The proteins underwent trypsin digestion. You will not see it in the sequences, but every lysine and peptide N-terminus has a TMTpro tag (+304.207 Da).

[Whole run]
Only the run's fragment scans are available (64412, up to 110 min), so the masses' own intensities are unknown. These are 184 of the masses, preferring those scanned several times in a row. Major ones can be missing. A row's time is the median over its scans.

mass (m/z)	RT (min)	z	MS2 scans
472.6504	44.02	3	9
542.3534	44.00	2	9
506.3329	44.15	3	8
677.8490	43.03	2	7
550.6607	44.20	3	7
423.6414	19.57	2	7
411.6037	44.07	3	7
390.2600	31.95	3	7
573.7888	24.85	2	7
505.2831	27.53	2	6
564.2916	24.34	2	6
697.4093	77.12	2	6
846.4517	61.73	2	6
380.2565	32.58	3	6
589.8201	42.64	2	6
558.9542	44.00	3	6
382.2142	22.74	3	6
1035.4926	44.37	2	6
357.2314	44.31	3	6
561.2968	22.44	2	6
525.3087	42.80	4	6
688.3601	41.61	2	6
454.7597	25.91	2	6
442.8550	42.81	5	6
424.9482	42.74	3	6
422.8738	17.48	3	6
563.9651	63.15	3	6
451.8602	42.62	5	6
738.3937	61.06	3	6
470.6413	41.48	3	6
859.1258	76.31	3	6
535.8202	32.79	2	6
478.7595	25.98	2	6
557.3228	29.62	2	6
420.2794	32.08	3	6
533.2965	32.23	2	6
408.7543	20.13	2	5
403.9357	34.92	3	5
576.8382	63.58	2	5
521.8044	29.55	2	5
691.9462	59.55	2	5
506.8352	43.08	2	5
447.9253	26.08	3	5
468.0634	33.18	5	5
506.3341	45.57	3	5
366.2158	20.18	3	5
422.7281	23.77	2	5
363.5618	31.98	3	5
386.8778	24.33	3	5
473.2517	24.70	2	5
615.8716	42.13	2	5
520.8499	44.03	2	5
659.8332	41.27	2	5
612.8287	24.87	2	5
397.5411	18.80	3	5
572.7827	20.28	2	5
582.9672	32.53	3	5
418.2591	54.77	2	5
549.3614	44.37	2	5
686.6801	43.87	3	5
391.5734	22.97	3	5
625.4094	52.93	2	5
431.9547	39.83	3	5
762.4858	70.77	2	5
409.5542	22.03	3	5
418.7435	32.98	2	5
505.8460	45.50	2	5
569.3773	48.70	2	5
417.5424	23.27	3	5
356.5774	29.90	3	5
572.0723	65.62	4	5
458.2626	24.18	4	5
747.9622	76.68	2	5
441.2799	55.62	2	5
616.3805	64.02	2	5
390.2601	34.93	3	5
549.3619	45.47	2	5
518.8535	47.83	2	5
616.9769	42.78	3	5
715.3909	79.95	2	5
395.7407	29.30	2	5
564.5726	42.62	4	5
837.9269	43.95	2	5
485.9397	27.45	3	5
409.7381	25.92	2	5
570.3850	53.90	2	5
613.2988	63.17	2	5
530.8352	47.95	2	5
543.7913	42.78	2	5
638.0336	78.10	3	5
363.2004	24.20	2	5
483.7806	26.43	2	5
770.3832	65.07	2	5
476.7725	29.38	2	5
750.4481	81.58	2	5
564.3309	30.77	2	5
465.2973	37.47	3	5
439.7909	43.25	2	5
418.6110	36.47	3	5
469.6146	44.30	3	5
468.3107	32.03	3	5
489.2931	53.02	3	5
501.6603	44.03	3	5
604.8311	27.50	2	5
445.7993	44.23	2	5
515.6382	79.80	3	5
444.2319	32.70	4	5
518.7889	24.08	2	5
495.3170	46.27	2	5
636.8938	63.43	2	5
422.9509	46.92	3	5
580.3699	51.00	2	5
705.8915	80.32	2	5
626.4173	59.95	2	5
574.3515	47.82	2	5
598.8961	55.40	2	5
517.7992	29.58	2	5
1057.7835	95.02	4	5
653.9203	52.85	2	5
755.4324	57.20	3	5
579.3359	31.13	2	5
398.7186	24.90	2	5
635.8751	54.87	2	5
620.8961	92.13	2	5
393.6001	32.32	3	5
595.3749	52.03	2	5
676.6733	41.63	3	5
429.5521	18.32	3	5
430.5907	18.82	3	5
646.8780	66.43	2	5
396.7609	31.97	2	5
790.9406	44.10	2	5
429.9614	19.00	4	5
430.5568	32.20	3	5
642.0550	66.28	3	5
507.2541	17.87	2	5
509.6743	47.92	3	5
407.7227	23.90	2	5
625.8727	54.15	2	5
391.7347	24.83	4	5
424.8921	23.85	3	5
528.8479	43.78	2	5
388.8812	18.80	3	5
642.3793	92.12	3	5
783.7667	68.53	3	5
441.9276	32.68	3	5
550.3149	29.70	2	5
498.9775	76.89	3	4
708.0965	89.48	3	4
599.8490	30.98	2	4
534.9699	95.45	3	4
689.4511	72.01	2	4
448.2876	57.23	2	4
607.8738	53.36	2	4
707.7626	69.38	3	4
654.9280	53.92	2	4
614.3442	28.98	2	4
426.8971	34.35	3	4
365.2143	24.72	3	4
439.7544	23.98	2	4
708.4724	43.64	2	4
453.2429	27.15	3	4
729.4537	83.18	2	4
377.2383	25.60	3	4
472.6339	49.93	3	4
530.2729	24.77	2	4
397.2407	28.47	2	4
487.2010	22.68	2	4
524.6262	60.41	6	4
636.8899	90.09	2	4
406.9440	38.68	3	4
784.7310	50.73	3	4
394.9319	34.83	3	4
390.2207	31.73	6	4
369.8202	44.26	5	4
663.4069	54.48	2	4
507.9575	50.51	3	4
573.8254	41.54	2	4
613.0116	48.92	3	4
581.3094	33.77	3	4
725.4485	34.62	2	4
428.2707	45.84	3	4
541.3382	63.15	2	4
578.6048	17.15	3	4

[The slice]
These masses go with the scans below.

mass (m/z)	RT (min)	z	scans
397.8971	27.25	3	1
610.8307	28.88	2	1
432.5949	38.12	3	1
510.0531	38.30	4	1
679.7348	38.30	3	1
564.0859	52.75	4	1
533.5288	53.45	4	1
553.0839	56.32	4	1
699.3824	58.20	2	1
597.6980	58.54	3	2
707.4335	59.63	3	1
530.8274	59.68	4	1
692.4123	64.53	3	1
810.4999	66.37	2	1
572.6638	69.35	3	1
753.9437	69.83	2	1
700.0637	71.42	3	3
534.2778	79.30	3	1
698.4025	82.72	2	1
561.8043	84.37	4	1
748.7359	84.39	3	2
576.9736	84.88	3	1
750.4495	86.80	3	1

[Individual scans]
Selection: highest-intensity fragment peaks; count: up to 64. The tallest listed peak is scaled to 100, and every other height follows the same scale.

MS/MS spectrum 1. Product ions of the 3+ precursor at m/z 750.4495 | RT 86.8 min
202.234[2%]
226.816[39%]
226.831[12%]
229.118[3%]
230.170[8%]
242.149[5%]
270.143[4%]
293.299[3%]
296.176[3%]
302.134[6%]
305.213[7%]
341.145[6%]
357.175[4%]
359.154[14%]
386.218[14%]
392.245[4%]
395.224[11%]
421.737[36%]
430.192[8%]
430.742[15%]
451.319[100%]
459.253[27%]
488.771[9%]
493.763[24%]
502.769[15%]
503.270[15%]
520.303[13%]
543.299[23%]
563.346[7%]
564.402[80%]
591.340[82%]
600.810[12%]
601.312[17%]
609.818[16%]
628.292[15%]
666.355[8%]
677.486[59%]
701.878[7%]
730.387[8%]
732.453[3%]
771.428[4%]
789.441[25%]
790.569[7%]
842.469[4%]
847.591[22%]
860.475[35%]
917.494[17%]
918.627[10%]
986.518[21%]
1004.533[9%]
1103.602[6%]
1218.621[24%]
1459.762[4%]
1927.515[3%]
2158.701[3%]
Likeliest peptide: SQAPTAGSVDLAGILLK, 0.99
Assigned peaks: 451.32 y_1, 564.40 y_2, 677.49 y_3, 790.57 y_4, 847.59 y_5, 918.63 y_6, 392.25 b_1, 520.30 b_2, 591.34 b_3, 789.44 b_5, 860.48 b_6, 917.49 b_7, 1004.53 b_8, 1103.60 b_9, 1218.62 b_10, 1459.76 b_13, 771.43 b_5-18, 842.47 b_6-18, 986.52 b_8-18, 563.35 a_3, 229.12 DL internal, 242.15 LAG internal, 270.14 APT internal, 302.13 SVD internal, 357.18 DLAG internal, 359.15 GSVD internal, 305.21 whole tag

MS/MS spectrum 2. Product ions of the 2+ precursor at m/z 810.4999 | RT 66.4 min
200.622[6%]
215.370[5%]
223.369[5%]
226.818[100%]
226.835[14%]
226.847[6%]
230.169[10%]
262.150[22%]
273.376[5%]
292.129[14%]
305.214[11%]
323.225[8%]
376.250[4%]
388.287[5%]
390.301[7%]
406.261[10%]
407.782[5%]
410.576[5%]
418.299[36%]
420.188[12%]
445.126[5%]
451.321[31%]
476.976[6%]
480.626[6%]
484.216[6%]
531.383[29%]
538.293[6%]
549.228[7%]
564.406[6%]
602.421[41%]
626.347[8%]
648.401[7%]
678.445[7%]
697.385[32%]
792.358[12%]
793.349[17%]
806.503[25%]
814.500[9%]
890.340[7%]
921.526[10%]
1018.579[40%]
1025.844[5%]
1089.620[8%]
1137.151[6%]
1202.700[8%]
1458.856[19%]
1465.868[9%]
Likeliest peptide: LIAPN[+0.9840]GANIK, 0.99
Assigned peaks: 451.32 y_1, 564.41 y_2, 678.45 y_3, 806.50 y_5, 921.53 y_6, 1018.58 y_7, 1089.62 y_8, 1202.70 y_9, 418.30 b_1, 531.38 b_2, 602.42 b_3, 814.50 b_5, 390.30 a_1, 305.21 whole tag

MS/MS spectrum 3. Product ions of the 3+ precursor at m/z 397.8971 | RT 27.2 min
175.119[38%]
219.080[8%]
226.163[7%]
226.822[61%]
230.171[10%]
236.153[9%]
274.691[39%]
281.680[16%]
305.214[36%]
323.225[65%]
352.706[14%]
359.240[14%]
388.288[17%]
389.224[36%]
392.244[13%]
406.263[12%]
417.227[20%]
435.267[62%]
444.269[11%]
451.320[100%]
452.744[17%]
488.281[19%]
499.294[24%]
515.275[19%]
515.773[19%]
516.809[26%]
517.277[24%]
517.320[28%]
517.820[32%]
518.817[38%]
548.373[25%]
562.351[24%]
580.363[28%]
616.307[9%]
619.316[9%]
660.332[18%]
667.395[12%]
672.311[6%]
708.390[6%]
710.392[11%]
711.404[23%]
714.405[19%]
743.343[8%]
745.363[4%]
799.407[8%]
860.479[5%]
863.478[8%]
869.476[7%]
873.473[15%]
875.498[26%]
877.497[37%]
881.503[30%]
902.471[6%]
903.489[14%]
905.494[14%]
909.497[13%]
Likeliest peptide: ARGDEALR, 0.90
Assigned peaks: 175.12 y_1, 359.24 y_3, 488.28 y_4, 660.33 y_6, 352.71 b_4^2, 417.23 b_5^2, 452.74 b_6^2, 799.41 y_7-17, 305.21 whole tag

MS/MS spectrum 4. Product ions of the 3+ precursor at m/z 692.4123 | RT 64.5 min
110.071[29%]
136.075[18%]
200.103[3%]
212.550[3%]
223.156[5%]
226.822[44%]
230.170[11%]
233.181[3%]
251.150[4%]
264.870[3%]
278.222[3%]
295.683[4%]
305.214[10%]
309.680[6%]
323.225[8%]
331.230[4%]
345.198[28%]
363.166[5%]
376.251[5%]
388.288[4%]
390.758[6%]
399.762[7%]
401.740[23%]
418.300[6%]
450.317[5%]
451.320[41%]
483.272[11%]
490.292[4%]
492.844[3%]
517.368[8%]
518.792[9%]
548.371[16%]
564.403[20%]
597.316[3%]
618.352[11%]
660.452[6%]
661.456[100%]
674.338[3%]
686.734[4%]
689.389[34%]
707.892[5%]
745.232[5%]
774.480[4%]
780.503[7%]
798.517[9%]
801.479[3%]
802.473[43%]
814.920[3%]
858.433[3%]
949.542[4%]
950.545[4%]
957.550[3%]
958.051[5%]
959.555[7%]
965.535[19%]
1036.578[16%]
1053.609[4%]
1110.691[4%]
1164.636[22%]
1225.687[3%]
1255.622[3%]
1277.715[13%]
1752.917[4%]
Likeliest peptide: ANQALYAQLHPIK, 0.99
Assigned peaks: 451.32 y_1, 564.40 y_2, 661.46 y_3, 331.23 y_3^2, 798.52 y_4, 399.76 y_4^2, 1110.69 y_7, 376.25 b_1, 490.29 b_2, 618.35 b_3, 689.39 b_4, 802.47 b_5, 965.54 b_6, 1036.58 b_7, 1164.64 b_8, 1277.72 b_9, 707.89 b_10^2, 780.50 y_4-18, 774.48 a_5, 686.73 p-17^3, 200.10 QA internal, 223.16 LH-28 internal, 251.15 LH internal, 363.17 YAQ internal, 110.07 immonium H, 136.08 immonium Y, 305.21 whole tag

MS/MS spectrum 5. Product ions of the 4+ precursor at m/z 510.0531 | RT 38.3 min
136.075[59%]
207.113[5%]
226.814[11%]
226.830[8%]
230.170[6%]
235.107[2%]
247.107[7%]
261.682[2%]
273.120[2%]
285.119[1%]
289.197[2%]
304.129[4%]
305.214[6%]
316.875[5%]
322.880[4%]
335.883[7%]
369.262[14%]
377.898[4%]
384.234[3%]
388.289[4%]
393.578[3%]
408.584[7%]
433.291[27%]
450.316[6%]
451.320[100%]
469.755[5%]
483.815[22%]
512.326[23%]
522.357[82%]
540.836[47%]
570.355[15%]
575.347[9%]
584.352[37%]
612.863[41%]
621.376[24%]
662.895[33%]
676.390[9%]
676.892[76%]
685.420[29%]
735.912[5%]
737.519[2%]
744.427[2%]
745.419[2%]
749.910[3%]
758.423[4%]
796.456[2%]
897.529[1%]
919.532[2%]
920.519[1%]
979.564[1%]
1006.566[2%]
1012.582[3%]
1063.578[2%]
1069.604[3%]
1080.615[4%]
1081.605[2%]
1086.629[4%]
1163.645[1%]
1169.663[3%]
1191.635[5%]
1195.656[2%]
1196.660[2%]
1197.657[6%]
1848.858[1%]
Likeliest peptide: KQTGGSGQYAK, 0.99
Assigned peaks: 451.32 y_1, 522.36 y_2, 261.68 y_2^2, 685.42 y_3, 737.52 b_1, 369.26 b_1^2, 433.29 b_2^2, 483.82 b_3^2, 512.33 b_4^2, 540.84 b_5^2, 584.35 b_6^2, 612.86 b_7^2, 676.89 b_8^2, 758.42 b_9^2, 796.46 y_4-17, 575.35 b_6-18^2, 749.91 b_9-17^2, 207.11 YA-28 internal, 235.11 YA internal, 273.12 SGQ internal, 136.08 immonium Y, 305.21 whole tag

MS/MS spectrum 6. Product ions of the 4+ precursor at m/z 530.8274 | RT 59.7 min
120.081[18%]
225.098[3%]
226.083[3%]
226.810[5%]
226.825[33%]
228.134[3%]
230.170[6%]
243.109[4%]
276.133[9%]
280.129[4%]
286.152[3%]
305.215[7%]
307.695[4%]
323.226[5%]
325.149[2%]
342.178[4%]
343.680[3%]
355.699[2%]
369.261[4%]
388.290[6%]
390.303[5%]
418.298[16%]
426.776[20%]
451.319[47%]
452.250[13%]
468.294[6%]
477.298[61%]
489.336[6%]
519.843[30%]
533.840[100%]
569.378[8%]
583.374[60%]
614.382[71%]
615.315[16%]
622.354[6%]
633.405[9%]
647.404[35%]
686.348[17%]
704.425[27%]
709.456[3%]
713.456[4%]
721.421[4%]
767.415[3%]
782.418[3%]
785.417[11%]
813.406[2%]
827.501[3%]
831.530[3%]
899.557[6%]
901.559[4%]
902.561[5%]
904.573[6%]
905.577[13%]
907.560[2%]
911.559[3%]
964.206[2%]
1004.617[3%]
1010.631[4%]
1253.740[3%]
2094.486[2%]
Likeliest peptide: KDTIVQNVYK, 0.99
Assigned peaks: 451.32 y_1, 614.38 y_2, 307.70 y_2^2, 713.46 y_3, 827.50 y_4, 369.26 b_1^2, 426.78 b_2^2, 477.30 b_3^2, 533.84 b_4^2, 583.37 b_5^2, 647.40 b_6^2, 704.43 b_7^2, 468.29 b_3-18^2, 228.13 VQ internal, 243.11 QN internal, 342.18 VQN internal, 305.22 whole tag

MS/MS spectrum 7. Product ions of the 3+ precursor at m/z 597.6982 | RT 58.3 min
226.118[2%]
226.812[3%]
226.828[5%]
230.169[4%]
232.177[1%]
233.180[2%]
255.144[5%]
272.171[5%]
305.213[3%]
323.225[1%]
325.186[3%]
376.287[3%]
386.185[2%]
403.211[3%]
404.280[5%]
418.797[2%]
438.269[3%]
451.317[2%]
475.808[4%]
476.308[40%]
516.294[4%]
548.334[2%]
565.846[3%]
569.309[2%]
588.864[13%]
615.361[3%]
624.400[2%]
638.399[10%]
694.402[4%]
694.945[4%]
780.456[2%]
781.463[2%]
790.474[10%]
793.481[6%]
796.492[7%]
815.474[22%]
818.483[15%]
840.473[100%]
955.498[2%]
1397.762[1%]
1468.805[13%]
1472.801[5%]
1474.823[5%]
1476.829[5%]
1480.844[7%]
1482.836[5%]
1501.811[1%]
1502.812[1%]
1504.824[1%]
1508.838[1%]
Likeliest peptide: VKDPQVIMPR, 0.99
Assigned peaks: 272.17 y_2, 403.21 y_3, 516.29 y_4, 615.36 y_5, 840.47 y_7, 955.50 y_8, 694.40 y_9^2, 404.28 b_1, 418.80 b_2^2, 476.31 b_3^2, 588.86 b_5^2, 638.40 b_6^2, 694.95 b_7^2, 255.14 y_2-17, 386.19 y_3-17, 376.29 a_1, 226.12 PQ internal, 325.19 PQV internal, 438.27 PQVI internal, 548.33 KD internal, 569.31 PQVIM internal, 305.21 whole tag

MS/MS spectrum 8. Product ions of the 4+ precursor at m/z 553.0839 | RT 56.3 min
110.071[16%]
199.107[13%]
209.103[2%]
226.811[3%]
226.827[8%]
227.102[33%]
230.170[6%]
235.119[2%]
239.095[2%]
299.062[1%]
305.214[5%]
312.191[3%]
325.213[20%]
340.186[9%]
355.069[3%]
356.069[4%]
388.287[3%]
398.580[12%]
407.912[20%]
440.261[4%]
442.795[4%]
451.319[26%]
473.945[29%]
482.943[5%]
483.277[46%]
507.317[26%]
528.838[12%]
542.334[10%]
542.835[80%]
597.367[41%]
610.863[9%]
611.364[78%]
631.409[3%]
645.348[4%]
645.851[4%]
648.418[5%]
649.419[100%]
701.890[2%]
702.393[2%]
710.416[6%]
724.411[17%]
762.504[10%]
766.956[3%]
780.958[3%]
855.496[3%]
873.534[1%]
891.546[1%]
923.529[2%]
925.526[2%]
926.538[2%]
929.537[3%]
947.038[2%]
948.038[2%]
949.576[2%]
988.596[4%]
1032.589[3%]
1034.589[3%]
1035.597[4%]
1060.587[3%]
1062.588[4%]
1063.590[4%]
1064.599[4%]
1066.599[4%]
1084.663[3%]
Likeliest peptide: FKEAHPEIPTK, 0.99
Assigned peaks: 451.32 y_1, 649.42 y_3, 325.21 y_3^2, 762.50 y_4, 891.55 y_5, 988.60 y_6, 442.80 b_2^2, 507.32 b_3^2, 1084.66 b_4, 542.84 b_4^2, 611.36 b_5^2, 407.91 b_5^3, 440.26 b_6^3, 724.41 b_7^2, 483.28 b_7^3, 780.96 b_8^2, 631.41 y_3-18, 873.53 y_5-18, 199.11 PT internal, 209.10 AH internal, 227.10 PE internal, 235.12 HP internal, 312.19 IPT internal, 340.19 PEI internal, 110.07 immonium H, 305.21 whole tag

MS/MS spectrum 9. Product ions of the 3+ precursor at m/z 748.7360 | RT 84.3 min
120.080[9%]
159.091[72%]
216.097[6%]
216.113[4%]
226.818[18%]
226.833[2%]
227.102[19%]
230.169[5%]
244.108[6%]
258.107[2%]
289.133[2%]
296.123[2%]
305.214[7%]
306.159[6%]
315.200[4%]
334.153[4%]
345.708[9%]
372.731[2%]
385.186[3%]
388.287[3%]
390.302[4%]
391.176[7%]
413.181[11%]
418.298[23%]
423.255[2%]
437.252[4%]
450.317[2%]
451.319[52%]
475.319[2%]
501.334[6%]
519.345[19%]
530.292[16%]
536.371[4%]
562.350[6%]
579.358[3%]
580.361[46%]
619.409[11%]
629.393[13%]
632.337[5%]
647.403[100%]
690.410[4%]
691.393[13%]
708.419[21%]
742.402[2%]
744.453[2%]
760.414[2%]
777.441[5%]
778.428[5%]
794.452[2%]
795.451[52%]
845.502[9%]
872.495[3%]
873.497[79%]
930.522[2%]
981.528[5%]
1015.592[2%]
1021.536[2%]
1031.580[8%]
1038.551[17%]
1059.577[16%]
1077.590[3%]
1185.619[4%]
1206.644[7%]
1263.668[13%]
Likeliest peptide: LTQPEWFGWSQEK, 0.99
Assigned peaks: 451.32 y_1, 580.36 y_2, 708.42 y_3, 795.45 y_4, 981.53 y_5, 1038.55 y_6, 1185.62 y_7, 418.30 b_1, 519.35 b_2, 647.40 b_3, 744.45 b_4, 873.50 b_5, 1059.58 b_6, 1206.64 b_7, 1263.67 b_8, 562.35 y_2-18, 690.41 y_3-18, 691.39 y_3-17, 345.71 y_3-18^2, 777.44 y_4-18, 778.43 y_4-17, 501.33 b_2-18, 629.39 b_3-18, 390.30 a_1, 619.41 a_3, 845.50 a_5, 1031.58 a_6, 216.10 SQ internal, 216.11 GW-28 internal, 227.10 PE internal, 244.11 GW internal, 258.11 QE internal, 306.16 WF-28 internal, 334.15 WF internal, 391.18 WFG internal, 413.18 PEW internal, 120.08 immonium F, 159.09 immonium W, 305.21 whole tag

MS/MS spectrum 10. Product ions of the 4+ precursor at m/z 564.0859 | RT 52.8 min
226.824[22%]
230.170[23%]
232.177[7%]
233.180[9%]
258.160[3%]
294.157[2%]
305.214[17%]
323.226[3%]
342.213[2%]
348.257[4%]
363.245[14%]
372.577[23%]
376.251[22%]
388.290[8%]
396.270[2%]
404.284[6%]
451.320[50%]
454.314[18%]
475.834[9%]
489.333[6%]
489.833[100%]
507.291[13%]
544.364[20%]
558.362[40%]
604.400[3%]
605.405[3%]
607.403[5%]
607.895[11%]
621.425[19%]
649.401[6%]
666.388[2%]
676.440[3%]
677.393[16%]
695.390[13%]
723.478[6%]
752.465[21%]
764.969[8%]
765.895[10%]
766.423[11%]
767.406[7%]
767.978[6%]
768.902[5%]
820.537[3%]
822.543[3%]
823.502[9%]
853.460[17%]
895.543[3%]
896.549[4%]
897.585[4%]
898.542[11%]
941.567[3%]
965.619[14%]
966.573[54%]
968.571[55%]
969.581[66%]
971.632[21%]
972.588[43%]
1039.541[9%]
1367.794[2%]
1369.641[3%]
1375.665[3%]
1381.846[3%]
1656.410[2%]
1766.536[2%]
Likeliest peptide: KVAAHVWSADEK, 0.99
Assigned peaks: 451.32 y_1, 695.39 y_3, 766.42 y_4, 853.46 y_5, 1039.54 y_6, 454.31 b_3^2, 489.83 b_4^2, 558.36 b_5^2, 372.58 b_5^3, 607.90 b_6^2, 305.21 whole tag

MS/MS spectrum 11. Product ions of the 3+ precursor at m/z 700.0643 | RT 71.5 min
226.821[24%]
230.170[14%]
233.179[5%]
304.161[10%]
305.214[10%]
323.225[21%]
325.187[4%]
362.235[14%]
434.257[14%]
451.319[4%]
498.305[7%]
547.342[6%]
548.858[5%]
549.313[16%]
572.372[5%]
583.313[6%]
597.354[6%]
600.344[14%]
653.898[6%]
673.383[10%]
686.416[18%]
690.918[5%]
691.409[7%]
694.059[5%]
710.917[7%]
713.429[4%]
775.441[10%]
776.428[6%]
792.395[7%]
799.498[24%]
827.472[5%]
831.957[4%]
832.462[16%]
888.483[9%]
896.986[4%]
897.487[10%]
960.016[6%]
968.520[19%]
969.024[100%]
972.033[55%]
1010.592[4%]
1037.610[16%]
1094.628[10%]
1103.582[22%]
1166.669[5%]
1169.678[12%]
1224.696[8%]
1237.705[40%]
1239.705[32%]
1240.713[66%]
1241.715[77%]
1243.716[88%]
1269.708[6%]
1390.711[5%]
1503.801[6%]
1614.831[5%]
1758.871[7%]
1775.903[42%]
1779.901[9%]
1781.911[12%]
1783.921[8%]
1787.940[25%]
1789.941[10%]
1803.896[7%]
Likeliest peptide: none found
A peptide near this m/z would explain some peaks: GPLNLPNLTR/2 at m/z 699.92, with 572.37 b_3, 600.34 y_5, 686.42 b_4, 713.43 y_6, 799.50 b_5, 827.47 y_7, 1010.59 b_7, 1037.61 y_9

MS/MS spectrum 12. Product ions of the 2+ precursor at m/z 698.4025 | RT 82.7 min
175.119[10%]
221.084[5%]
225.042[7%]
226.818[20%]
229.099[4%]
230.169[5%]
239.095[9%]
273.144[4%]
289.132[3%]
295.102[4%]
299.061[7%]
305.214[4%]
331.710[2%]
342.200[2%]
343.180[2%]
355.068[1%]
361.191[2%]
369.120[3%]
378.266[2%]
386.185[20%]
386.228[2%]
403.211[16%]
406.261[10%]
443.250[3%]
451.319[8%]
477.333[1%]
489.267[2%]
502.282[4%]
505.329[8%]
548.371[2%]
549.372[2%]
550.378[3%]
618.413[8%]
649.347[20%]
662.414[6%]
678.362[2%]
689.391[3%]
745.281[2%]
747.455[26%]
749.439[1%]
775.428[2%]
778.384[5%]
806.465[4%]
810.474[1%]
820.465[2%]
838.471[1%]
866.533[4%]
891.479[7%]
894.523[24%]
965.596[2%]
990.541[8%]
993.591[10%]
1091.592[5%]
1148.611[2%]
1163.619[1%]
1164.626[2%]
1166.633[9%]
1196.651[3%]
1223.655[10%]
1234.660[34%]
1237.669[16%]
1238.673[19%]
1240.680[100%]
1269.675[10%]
Likeliest peptide: TVLEFVPMR, 0.99
Assigned peaks: 175.12 y_1, 403.21 y_3, 502.28 y_4, 649.35 y_5, 778.38 y_6, 891.48 y_7, 990.54 y_8, 406.26 b_1, 505.33 b_2, 618.41 b_3, 747.46 b_4, 894.52 b_5, 993.59 b_6, 289.13 y_2-17, 386.19 y_3-17, 378.27 a_1, 477.33 a_2, 866.53 a_5, 965.60 a_6, 689.39 p-18^2, 342.20 VLE internal, 489.27 VLEF internal, 305.21 whole tag

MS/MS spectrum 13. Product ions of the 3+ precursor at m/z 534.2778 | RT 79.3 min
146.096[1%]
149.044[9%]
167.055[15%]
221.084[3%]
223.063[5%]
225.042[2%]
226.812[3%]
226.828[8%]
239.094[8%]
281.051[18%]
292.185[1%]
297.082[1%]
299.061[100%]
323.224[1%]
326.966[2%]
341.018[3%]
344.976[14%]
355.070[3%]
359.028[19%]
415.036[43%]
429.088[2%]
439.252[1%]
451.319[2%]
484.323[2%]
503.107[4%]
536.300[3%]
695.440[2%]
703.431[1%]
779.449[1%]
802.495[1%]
Likeliest peptide: no peptide assigned

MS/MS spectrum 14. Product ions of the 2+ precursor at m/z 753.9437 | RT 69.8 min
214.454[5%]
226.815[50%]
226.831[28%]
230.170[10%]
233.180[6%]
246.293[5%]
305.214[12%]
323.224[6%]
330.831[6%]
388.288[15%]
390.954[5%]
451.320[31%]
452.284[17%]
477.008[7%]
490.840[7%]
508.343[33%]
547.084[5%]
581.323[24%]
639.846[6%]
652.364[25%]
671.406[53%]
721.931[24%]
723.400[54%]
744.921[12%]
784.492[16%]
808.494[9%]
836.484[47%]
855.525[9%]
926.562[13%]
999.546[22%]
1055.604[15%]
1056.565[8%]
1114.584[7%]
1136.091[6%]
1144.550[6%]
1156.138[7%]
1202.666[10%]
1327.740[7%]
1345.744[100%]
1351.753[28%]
Likeliest peptide: FEAAIYGK, 0.99
Assigned peaks: 451.32 y_1, 508.34 y_2, 671.41 y_3, 784.49 y_4, 855.53 y_5, 926.56 y_6, 1055.60 y_7, 452.28 b_1, 581.32 b_2, 652.36 b_3, 723.40 b_4, 836.48 b_5, 999.55 b_6, 1056.57 b_7, 808.49 a_5, 305.21 whole tag

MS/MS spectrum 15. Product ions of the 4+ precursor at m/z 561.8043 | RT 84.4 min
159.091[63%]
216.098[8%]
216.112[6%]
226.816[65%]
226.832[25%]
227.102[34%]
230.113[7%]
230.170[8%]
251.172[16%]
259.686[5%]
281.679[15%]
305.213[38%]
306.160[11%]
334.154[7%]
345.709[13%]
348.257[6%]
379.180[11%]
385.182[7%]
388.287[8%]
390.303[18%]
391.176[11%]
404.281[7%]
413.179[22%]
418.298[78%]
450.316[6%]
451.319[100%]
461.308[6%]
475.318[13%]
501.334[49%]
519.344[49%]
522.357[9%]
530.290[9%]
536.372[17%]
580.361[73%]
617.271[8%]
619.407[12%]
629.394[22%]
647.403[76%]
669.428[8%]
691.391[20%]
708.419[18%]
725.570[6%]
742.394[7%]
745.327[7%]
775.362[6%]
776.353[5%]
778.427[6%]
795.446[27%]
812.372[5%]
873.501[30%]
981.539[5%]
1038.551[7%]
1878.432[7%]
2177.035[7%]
The same neutral mass as scan 9, at another charge and at about the same time. Shared peaks include scan 9's b_3, b_5, y_1, y_2, y_3, y_4, y_5 and y_6.
Likeliest peptide: LTQPEWFGWSQEK, 0.99
Assigned peaks: 451.32 y_1, 580.36 y_2, 708.42 y_3, 795.45 y_4, 981.54 y_5, 1038.55 y_6, 418.30 b_1, 519.34 b_2, 647.40 b_3, 873.50 b_5, 281.68 y_2-18^2, 691.39 y_3-17, 345.71 y_3-18^2, 778.43 y_4-17, 501.33 b_2-18, 629.39 b_3-18, 390.30 a_1, 619.41 a_3, 216.10 SQ internal, 227.10 PE internal, 230.11 TQ internal, 306.16 WF-28 internal, 334.15 WF internal, 391.18 WFG internal, 413.18 PEW internal, 617.27 PEWFG internal, 159.09 immonium W, 305.21 whole tag

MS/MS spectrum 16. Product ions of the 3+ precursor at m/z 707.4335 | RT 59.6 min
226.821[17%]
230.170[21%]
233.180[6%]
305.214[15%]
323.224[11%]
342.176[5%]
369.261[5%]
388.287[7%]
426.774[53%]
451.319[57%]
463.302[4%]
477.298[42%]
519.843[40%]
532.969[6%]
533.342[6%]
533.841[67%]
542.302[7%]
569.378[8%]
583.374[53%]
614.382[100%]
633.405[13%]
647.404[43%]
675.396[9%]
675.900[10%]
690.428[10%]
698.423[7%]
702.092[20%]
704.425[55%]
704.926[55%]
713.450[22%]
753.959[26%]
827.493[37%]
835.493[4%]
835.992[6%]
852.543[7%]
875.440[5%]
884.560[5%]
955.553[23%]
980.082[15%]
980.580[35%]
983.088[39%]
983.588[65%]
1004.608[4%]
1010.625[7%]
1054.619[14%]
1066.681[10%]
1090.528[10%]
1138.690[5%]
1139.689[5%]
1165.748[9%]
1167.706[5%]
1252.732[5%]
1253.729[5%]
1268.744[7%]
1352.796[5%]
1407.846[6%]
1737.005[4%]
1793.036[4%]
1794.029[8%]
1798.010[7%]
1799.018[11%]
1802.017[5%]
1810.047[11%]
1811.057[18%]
The same neutral mass as scan 6, in a different charge state and at about the same time. Shared peaks include scan 6's b_4^2, b_5^2, b_6^2, b_7^2, y_1, y_2, y_3 and y_4.
Likeliest peptide: KDTIVQNVYK, 0.99
Assigned peaks: 451.32 y_1, 614.38 y_2, 713.45 y_3, 827.49 y_4, 955.55 y_5, 1054.62 y_6, 1167.71 y_7, 1268.74 y_8, 369.26 b_1^2, 852.54 b_2, 426.77 b_2^2, 477.30 b_3^2, 1066.68 b_4, 533.84 b_4^2, 1165.75 b_5, 583.37 b_5^2, 647.40 b_6^2, 1407.85 b_7, 704.43 b_7^2, 753.96 b_8^2, 835.49 b_9^2, 342.18 VQN internal, 305.21 whole tag, 704.93 b_7^2 isotope, 835.99 b_9^2 isotope

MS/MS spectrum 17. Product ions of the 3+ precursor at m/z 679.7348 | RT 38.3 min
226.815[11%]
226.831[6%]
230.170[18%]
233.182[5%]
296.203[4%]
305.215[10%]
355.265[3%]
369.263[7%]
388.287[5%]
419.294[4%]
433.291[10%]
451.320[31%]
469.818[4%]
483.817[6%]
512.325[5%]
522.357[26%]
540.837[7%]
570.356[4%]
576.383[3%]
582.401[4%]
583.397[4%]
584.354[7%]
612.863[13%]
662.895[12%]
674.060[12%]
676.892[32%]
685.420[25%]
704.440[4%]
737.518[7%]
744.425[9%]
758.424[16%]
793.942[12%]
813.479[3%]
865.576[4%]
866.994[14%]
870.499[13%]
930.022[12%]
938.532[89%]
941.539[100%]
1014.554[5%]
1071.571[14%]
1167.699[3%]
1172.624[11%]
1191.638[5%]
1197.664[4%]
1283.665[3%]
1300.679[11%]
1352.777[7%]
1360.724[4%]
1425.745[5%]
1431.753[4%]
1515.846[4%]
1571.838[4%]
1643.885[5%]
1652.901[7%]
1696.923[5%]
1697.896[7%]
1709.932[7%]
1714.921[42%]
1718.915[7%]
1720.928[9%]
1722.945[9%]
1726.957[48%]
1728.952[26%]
The same neutral mass as scan 5, at another charge and at about the same time. Recurring here: scan 5's b_5^2, b_6^2, b_7^2, b_8^2, b_9^2, y_1, y_2 and y_3.
Likeliest peptide: KQTGGSGQYAK, 0.99
Assigned peaks: 451.32 y_1, 522.36 y_2, 685.42 y_3, 813.48 y_4, 870.50 y_5, 1014.55 y_7, 1071.57 y_8, 1172.62 y_9, 1300.68 y_10, 737.52 b_1, 369.26 b_1^2, 865.58 b_2, 433.29 b_2^2, 483.82 b_3^2, 512.33 b_4^2, 540.84 b_5^2, 1167.70 b_6, 584.35 b_6^2, 612.86 b_7^2, 1352.78 b_8, 676.89 b_8^2, 1515.85 b_9, 758.42 b_9^2, 793.94 b_10^2, 1283.67 y_10-17, 674.06 p-17^3, 305.22 whole tag

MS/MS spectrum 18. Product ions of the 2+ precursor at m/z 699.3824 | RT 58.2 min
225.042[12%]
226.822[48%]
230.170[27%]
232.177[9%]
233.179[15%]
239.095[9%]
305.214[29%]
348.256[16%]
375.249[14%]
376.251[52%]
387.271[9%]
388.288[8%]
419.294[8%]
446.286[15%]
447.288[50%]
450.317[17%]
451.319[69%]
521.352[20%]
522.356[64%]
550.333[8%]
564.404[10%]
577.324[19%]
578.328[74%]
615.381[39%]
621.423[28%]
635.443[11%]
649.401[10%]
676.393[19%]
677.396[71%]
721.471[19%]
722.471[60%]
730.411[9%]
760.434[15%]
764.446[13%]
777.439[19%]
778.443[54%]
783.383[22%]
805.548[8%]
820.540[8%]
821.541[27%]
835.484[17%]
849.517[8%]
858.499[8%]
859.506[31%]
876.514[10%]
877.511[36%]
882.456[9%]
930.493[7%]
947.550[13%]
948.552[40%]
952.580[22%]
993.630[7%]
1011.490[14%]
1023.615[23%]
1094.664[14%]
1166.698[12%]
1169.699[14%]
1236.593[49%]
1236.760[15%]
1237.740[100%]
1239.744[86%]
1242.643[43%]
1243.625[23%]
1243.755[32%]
Likeliest peptide: YAEDVEIVR, 0.90
Assigned peaks: 387.27 y_3, 615.38 y_5, 730.41 y_6, 930.49 y_8, 783.38 b_4, 882.46 b_5, 1011.49 b_6, 305.21 whole tag
Probably co-isolated: AAMVTVAK/2 at m/z 699.93, with 447.29 b_2, 451.32 y_1, 522.36 y_2, 578.33 b_3, 621.42 y_3, 677.40 b_4, 722.47 y_4, 778.44 b_5, 821.54 y_5, 877.51 b_6, 948.55 b_7, 952.58 y_6, 1023.62 y_7

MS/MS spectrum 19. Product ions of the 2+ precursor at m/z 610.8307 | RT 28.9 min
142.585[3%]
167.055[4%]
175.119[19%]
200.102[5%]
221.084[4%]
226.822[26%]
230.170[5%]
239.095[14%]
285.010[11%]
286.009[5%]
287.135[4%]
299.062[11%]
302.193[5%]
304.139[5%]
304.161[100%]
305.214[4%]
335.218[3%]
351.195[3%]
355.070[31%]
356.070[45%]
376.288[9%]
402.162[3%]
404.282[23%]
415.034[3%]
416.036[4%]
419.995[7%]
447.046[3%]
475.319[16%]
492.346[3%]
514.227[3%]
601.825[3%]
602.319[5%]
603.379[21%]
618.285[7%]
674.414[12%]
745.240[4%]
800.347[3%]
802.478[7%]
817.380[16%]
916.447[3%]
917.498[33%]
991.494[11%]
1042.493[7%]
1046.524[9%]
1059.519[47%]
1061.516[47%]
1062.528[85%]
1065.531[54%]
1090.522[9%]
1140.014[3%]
Likeliest peptide: VAQAQDER, 0.99
Assigned peaks: 175.12 y_1, 304.16 y_2, 618.29 y_5, 817.38 y_7, 404.28 b_1, 475.32 b_2, 603.38 b_3, 674.41 b_4, 802.48 b_5, 917.50 b_6, 287.14 y_2-17, 402.16 y_3-17, 800.35 y_7-17, 376.29 a_1, 601.83 p-18^2, 602.32 p-17^2, 305.21 whole tag

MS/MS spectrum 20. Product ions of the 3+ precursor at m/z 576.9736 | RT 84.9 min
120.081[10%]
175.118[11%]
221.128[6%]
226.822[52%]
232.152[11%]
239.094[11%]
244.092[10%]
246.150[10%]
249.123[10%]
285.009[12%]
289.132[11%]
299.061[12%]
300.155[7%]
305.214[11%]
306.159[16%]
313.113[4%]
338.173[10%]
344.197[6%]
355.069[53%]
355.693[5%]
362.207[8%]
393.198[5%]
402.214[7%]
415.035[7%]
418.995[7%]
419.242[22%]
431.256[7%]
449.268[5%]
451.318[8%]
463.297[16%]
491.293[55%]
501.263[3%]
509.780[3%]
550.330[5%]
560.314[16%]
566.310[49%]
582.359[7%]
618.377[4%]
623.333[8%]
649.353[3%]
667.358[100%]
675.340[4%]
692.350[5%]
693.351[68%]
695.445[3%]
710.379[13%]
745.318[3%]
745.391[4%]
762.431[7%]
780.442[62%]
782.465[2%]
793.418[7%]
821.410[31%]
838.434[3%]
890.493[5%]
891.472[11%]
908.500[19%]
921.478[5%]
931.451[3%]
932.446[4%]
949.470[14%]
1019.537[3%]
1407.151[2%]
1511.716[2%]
Likeliest peptide: WSDQQLTFLMR, 0.99
Assigned peaks: 175.12 y_1, 306.16 y_2, 419.24 y_3, 566.31 y_4, 667.36 y_5, 780.44 y_6, 908.50 y_7, 491.29 b_1, 693.35 b_3, 821.41 b_4, 949.47 b_5, 289.13 y_2-17, 402.21 y_3-17, 649.35 y_5-18, 762.43 y_6-18, 890.49 y_7-18, 891.47 y_7-17, 1019.54 y_8-17, 509.78 y_8-18^2, 560.31 b_2-18, 675.34 b_3-18, 931.45 b_5-18, 932.45 b_5-17, 463.30 a_1, 550.33 a_2, 793.42 a_4, 921.48 a_5, 221.13 TF-28 internal, 244.09 DQ internal, 249.12 TF internal, 344.20 LTF-18 internal, 362.21 LTF internal, 120.08 immonium F, 305.21 whole tag

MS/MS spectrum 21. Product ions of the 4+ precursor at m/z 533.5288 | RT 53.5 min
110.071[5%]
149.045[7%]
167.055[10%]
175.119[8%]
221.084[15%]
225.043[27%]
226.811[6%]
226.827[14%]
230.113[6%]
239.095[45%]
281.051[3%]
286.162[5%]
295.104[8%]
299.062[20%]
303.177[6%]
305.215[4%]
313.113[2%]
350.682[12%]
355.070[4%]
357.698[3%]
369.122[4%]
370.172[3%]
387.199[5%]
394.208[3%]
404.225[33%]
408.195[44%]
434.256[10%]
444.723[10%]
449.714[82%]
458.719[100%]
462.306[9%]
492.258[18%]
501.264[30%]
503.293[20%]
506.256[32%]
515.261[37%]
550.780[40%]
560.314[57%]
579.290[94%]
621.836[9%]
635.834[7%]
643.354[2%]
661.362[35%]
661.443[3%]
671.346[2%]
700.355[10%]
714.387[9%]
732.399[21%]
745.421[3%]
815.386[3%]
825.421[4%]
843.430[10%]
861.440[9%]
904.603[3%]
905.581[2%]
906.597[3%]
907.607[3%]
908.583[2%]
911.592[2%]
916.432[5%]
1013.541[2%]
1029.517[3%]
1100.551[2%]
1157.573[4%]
Likeliest peptide: EHEDTLAGIEATGVTQR, 0.99
Assigned peaks: 175.12 y_1, 303.18 y_2, 404.23 y_3, 503.29 y_4, 560.31 y_5, 661.36 y_6, 732.40 y_7, 861.44 y_8, 434.26 b_1, 286.16 b_2^2, 700.36 b_3, 350.68 b_3^2, 815.39 b_4, 408.20 b_4^2, 916.43 b_5, 458.72 b_5^2, 1029.52 b_6, 515.26 b_6^2, 1100.55 b_7, 550.78 b_7^2, 1157.57 b_8, 579.29 b_8^2, 635.83 b_9^2, 387.20 y_3-17, 643.35 y_6-18, 714.39 y_7-18, 357.70 y_7-18^2, 843.43 y_8-18, 1013.54 y_10-18, 449.71 b_5-18^2, 506.26 b_6-18^2, 230.11 TQ internal, 110.07 immonium H, 305.22 whole tag

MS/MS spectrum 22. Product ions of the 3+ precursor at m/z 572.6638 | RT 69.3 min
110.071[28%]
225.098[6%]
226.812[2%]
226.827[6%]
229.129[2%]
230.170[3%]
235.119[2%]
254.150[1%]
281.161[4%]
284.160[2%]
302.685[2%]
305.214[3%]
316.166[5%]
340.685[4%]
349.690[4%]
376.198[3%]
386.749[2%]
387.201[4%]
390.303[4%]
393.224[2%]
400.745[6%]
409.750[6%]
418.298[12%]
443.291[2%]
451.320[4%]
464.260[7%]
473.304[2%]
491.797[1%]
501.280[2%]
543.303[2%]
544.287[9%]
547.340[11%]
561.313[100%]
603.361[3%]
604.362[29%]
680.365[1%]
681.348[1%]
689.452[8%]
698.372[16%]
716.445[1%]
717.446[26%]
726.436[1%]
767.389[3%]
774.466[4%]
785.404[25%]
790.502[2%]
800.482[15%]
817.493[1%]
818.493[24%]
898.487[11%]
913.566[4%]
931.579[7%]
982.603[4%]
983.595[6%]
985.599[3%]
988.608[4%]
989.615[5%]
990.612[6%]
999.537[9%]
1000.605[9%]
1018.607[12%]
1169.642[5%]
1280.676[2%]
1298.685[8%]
Likeliest peptide: IEGLTLSHPAFAR, 0.99
Assigned peaks: 393.22 y_3, 464.26 y_4, 561.31 y_5, 281.16 y_5^2, 698.37 y_6, 349.69 y_6^2, 785.40 y_7, 898.49 y_8, 999.54 y_9, 1169.64 y_11, 1298.69 y_12, 418.30 b_1, 547.34 b_2, 604.36 b_3, 717.45 b_4, 818.49 b_5, 931.58 b_6, 1018.61 b_7, 229.13 y_2-17, 376.20 y_3-17, 544.29 y_5-17, 681.35 y_6-17, 767.39 y_7-18, 1280.68 y_12-18, 800.48 b_5-18, 913.57 b_6-18, 1000.61 b_7-18, 390.30 a_1, 689.45 a_4, 790.50 a_5, 990.61 a_7, 225.10 SH internal, 235.12 HP internal, 316.17 PAF internal, 387.20 PAFA internal, 110.07 immonium H, 305.21 whole tag

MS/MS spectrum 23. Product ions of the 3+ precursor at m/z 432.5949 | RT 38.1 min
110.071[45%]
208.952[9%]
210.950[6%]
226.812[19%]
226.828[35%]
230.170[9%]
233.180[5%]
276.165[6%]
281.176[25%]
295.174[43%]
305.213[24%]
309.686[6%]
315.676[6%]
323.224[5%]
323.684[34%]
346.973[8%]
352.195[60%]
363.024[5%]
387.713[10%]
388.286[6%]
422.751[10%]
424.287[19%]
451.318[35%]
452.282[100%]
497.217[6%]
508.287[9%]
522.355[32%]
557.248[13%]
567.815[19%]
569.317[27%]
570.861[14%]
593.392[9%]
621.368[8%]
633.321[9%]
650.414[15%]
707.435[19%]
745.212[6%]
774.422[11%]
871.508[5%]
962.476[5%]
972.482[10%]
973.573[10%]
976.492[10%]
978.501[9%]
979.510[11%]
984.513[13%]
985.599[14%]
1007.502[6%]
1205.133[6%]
Likeliest peptide: FHGGAAK, 0.99
Assigned peaks: 451.32 y_1, 522.36 y_2, 593.39 y_3, 650.41 y_4, 707.44 y_5, 422.75 y_6^2, 452.28 b_1, 295.17 b_2^2, 323.68 b_3^2, 352.20 b_4^2, 774.42 b_5, 387.71 b_5^2, 424.29 a_1, 110.07 immonium H, 305.21 whole tag

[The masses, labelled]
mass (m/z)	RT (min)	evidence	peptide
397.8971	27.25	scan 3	ARGDEALR
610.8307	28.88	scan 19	VAQAQDER
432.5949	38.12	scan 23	FHGGAAK
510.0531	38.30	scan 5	KQTGGSGQYAK
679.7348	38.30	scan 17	KQTGGSGQYAK
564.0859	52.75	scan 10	KVAAHVWSADEK
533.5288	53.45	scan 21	EHEDTLAGIEATGVTQR
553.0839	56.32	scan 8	FKEAHPEIPTK
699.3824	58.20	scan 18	YAEDVEIVR
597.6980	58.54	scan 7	VKDPQVIMPR
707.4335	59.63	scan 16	KDTIVQNVYK
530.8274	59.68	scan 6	KDTIVQNVYK
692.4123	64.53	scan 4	ANQALYAQLHPIK
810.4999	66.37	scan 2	LIAPN[+0.9840]GANIK
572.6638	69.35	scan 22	IEGLTLSHPAFAR
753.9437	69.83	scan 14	FEAAIYGK
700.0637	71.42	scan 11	unknown
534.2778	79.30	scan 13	unknown
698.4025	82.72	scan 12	TVLEFVPMR
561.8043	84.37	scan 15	LTQPEWFGWSQEK
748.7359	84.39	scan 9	LTQPEWFGWSQEK
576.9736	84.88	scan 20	WSDQQLTFLMR
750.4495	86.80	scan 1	SQAPTAGSVDLAGILLK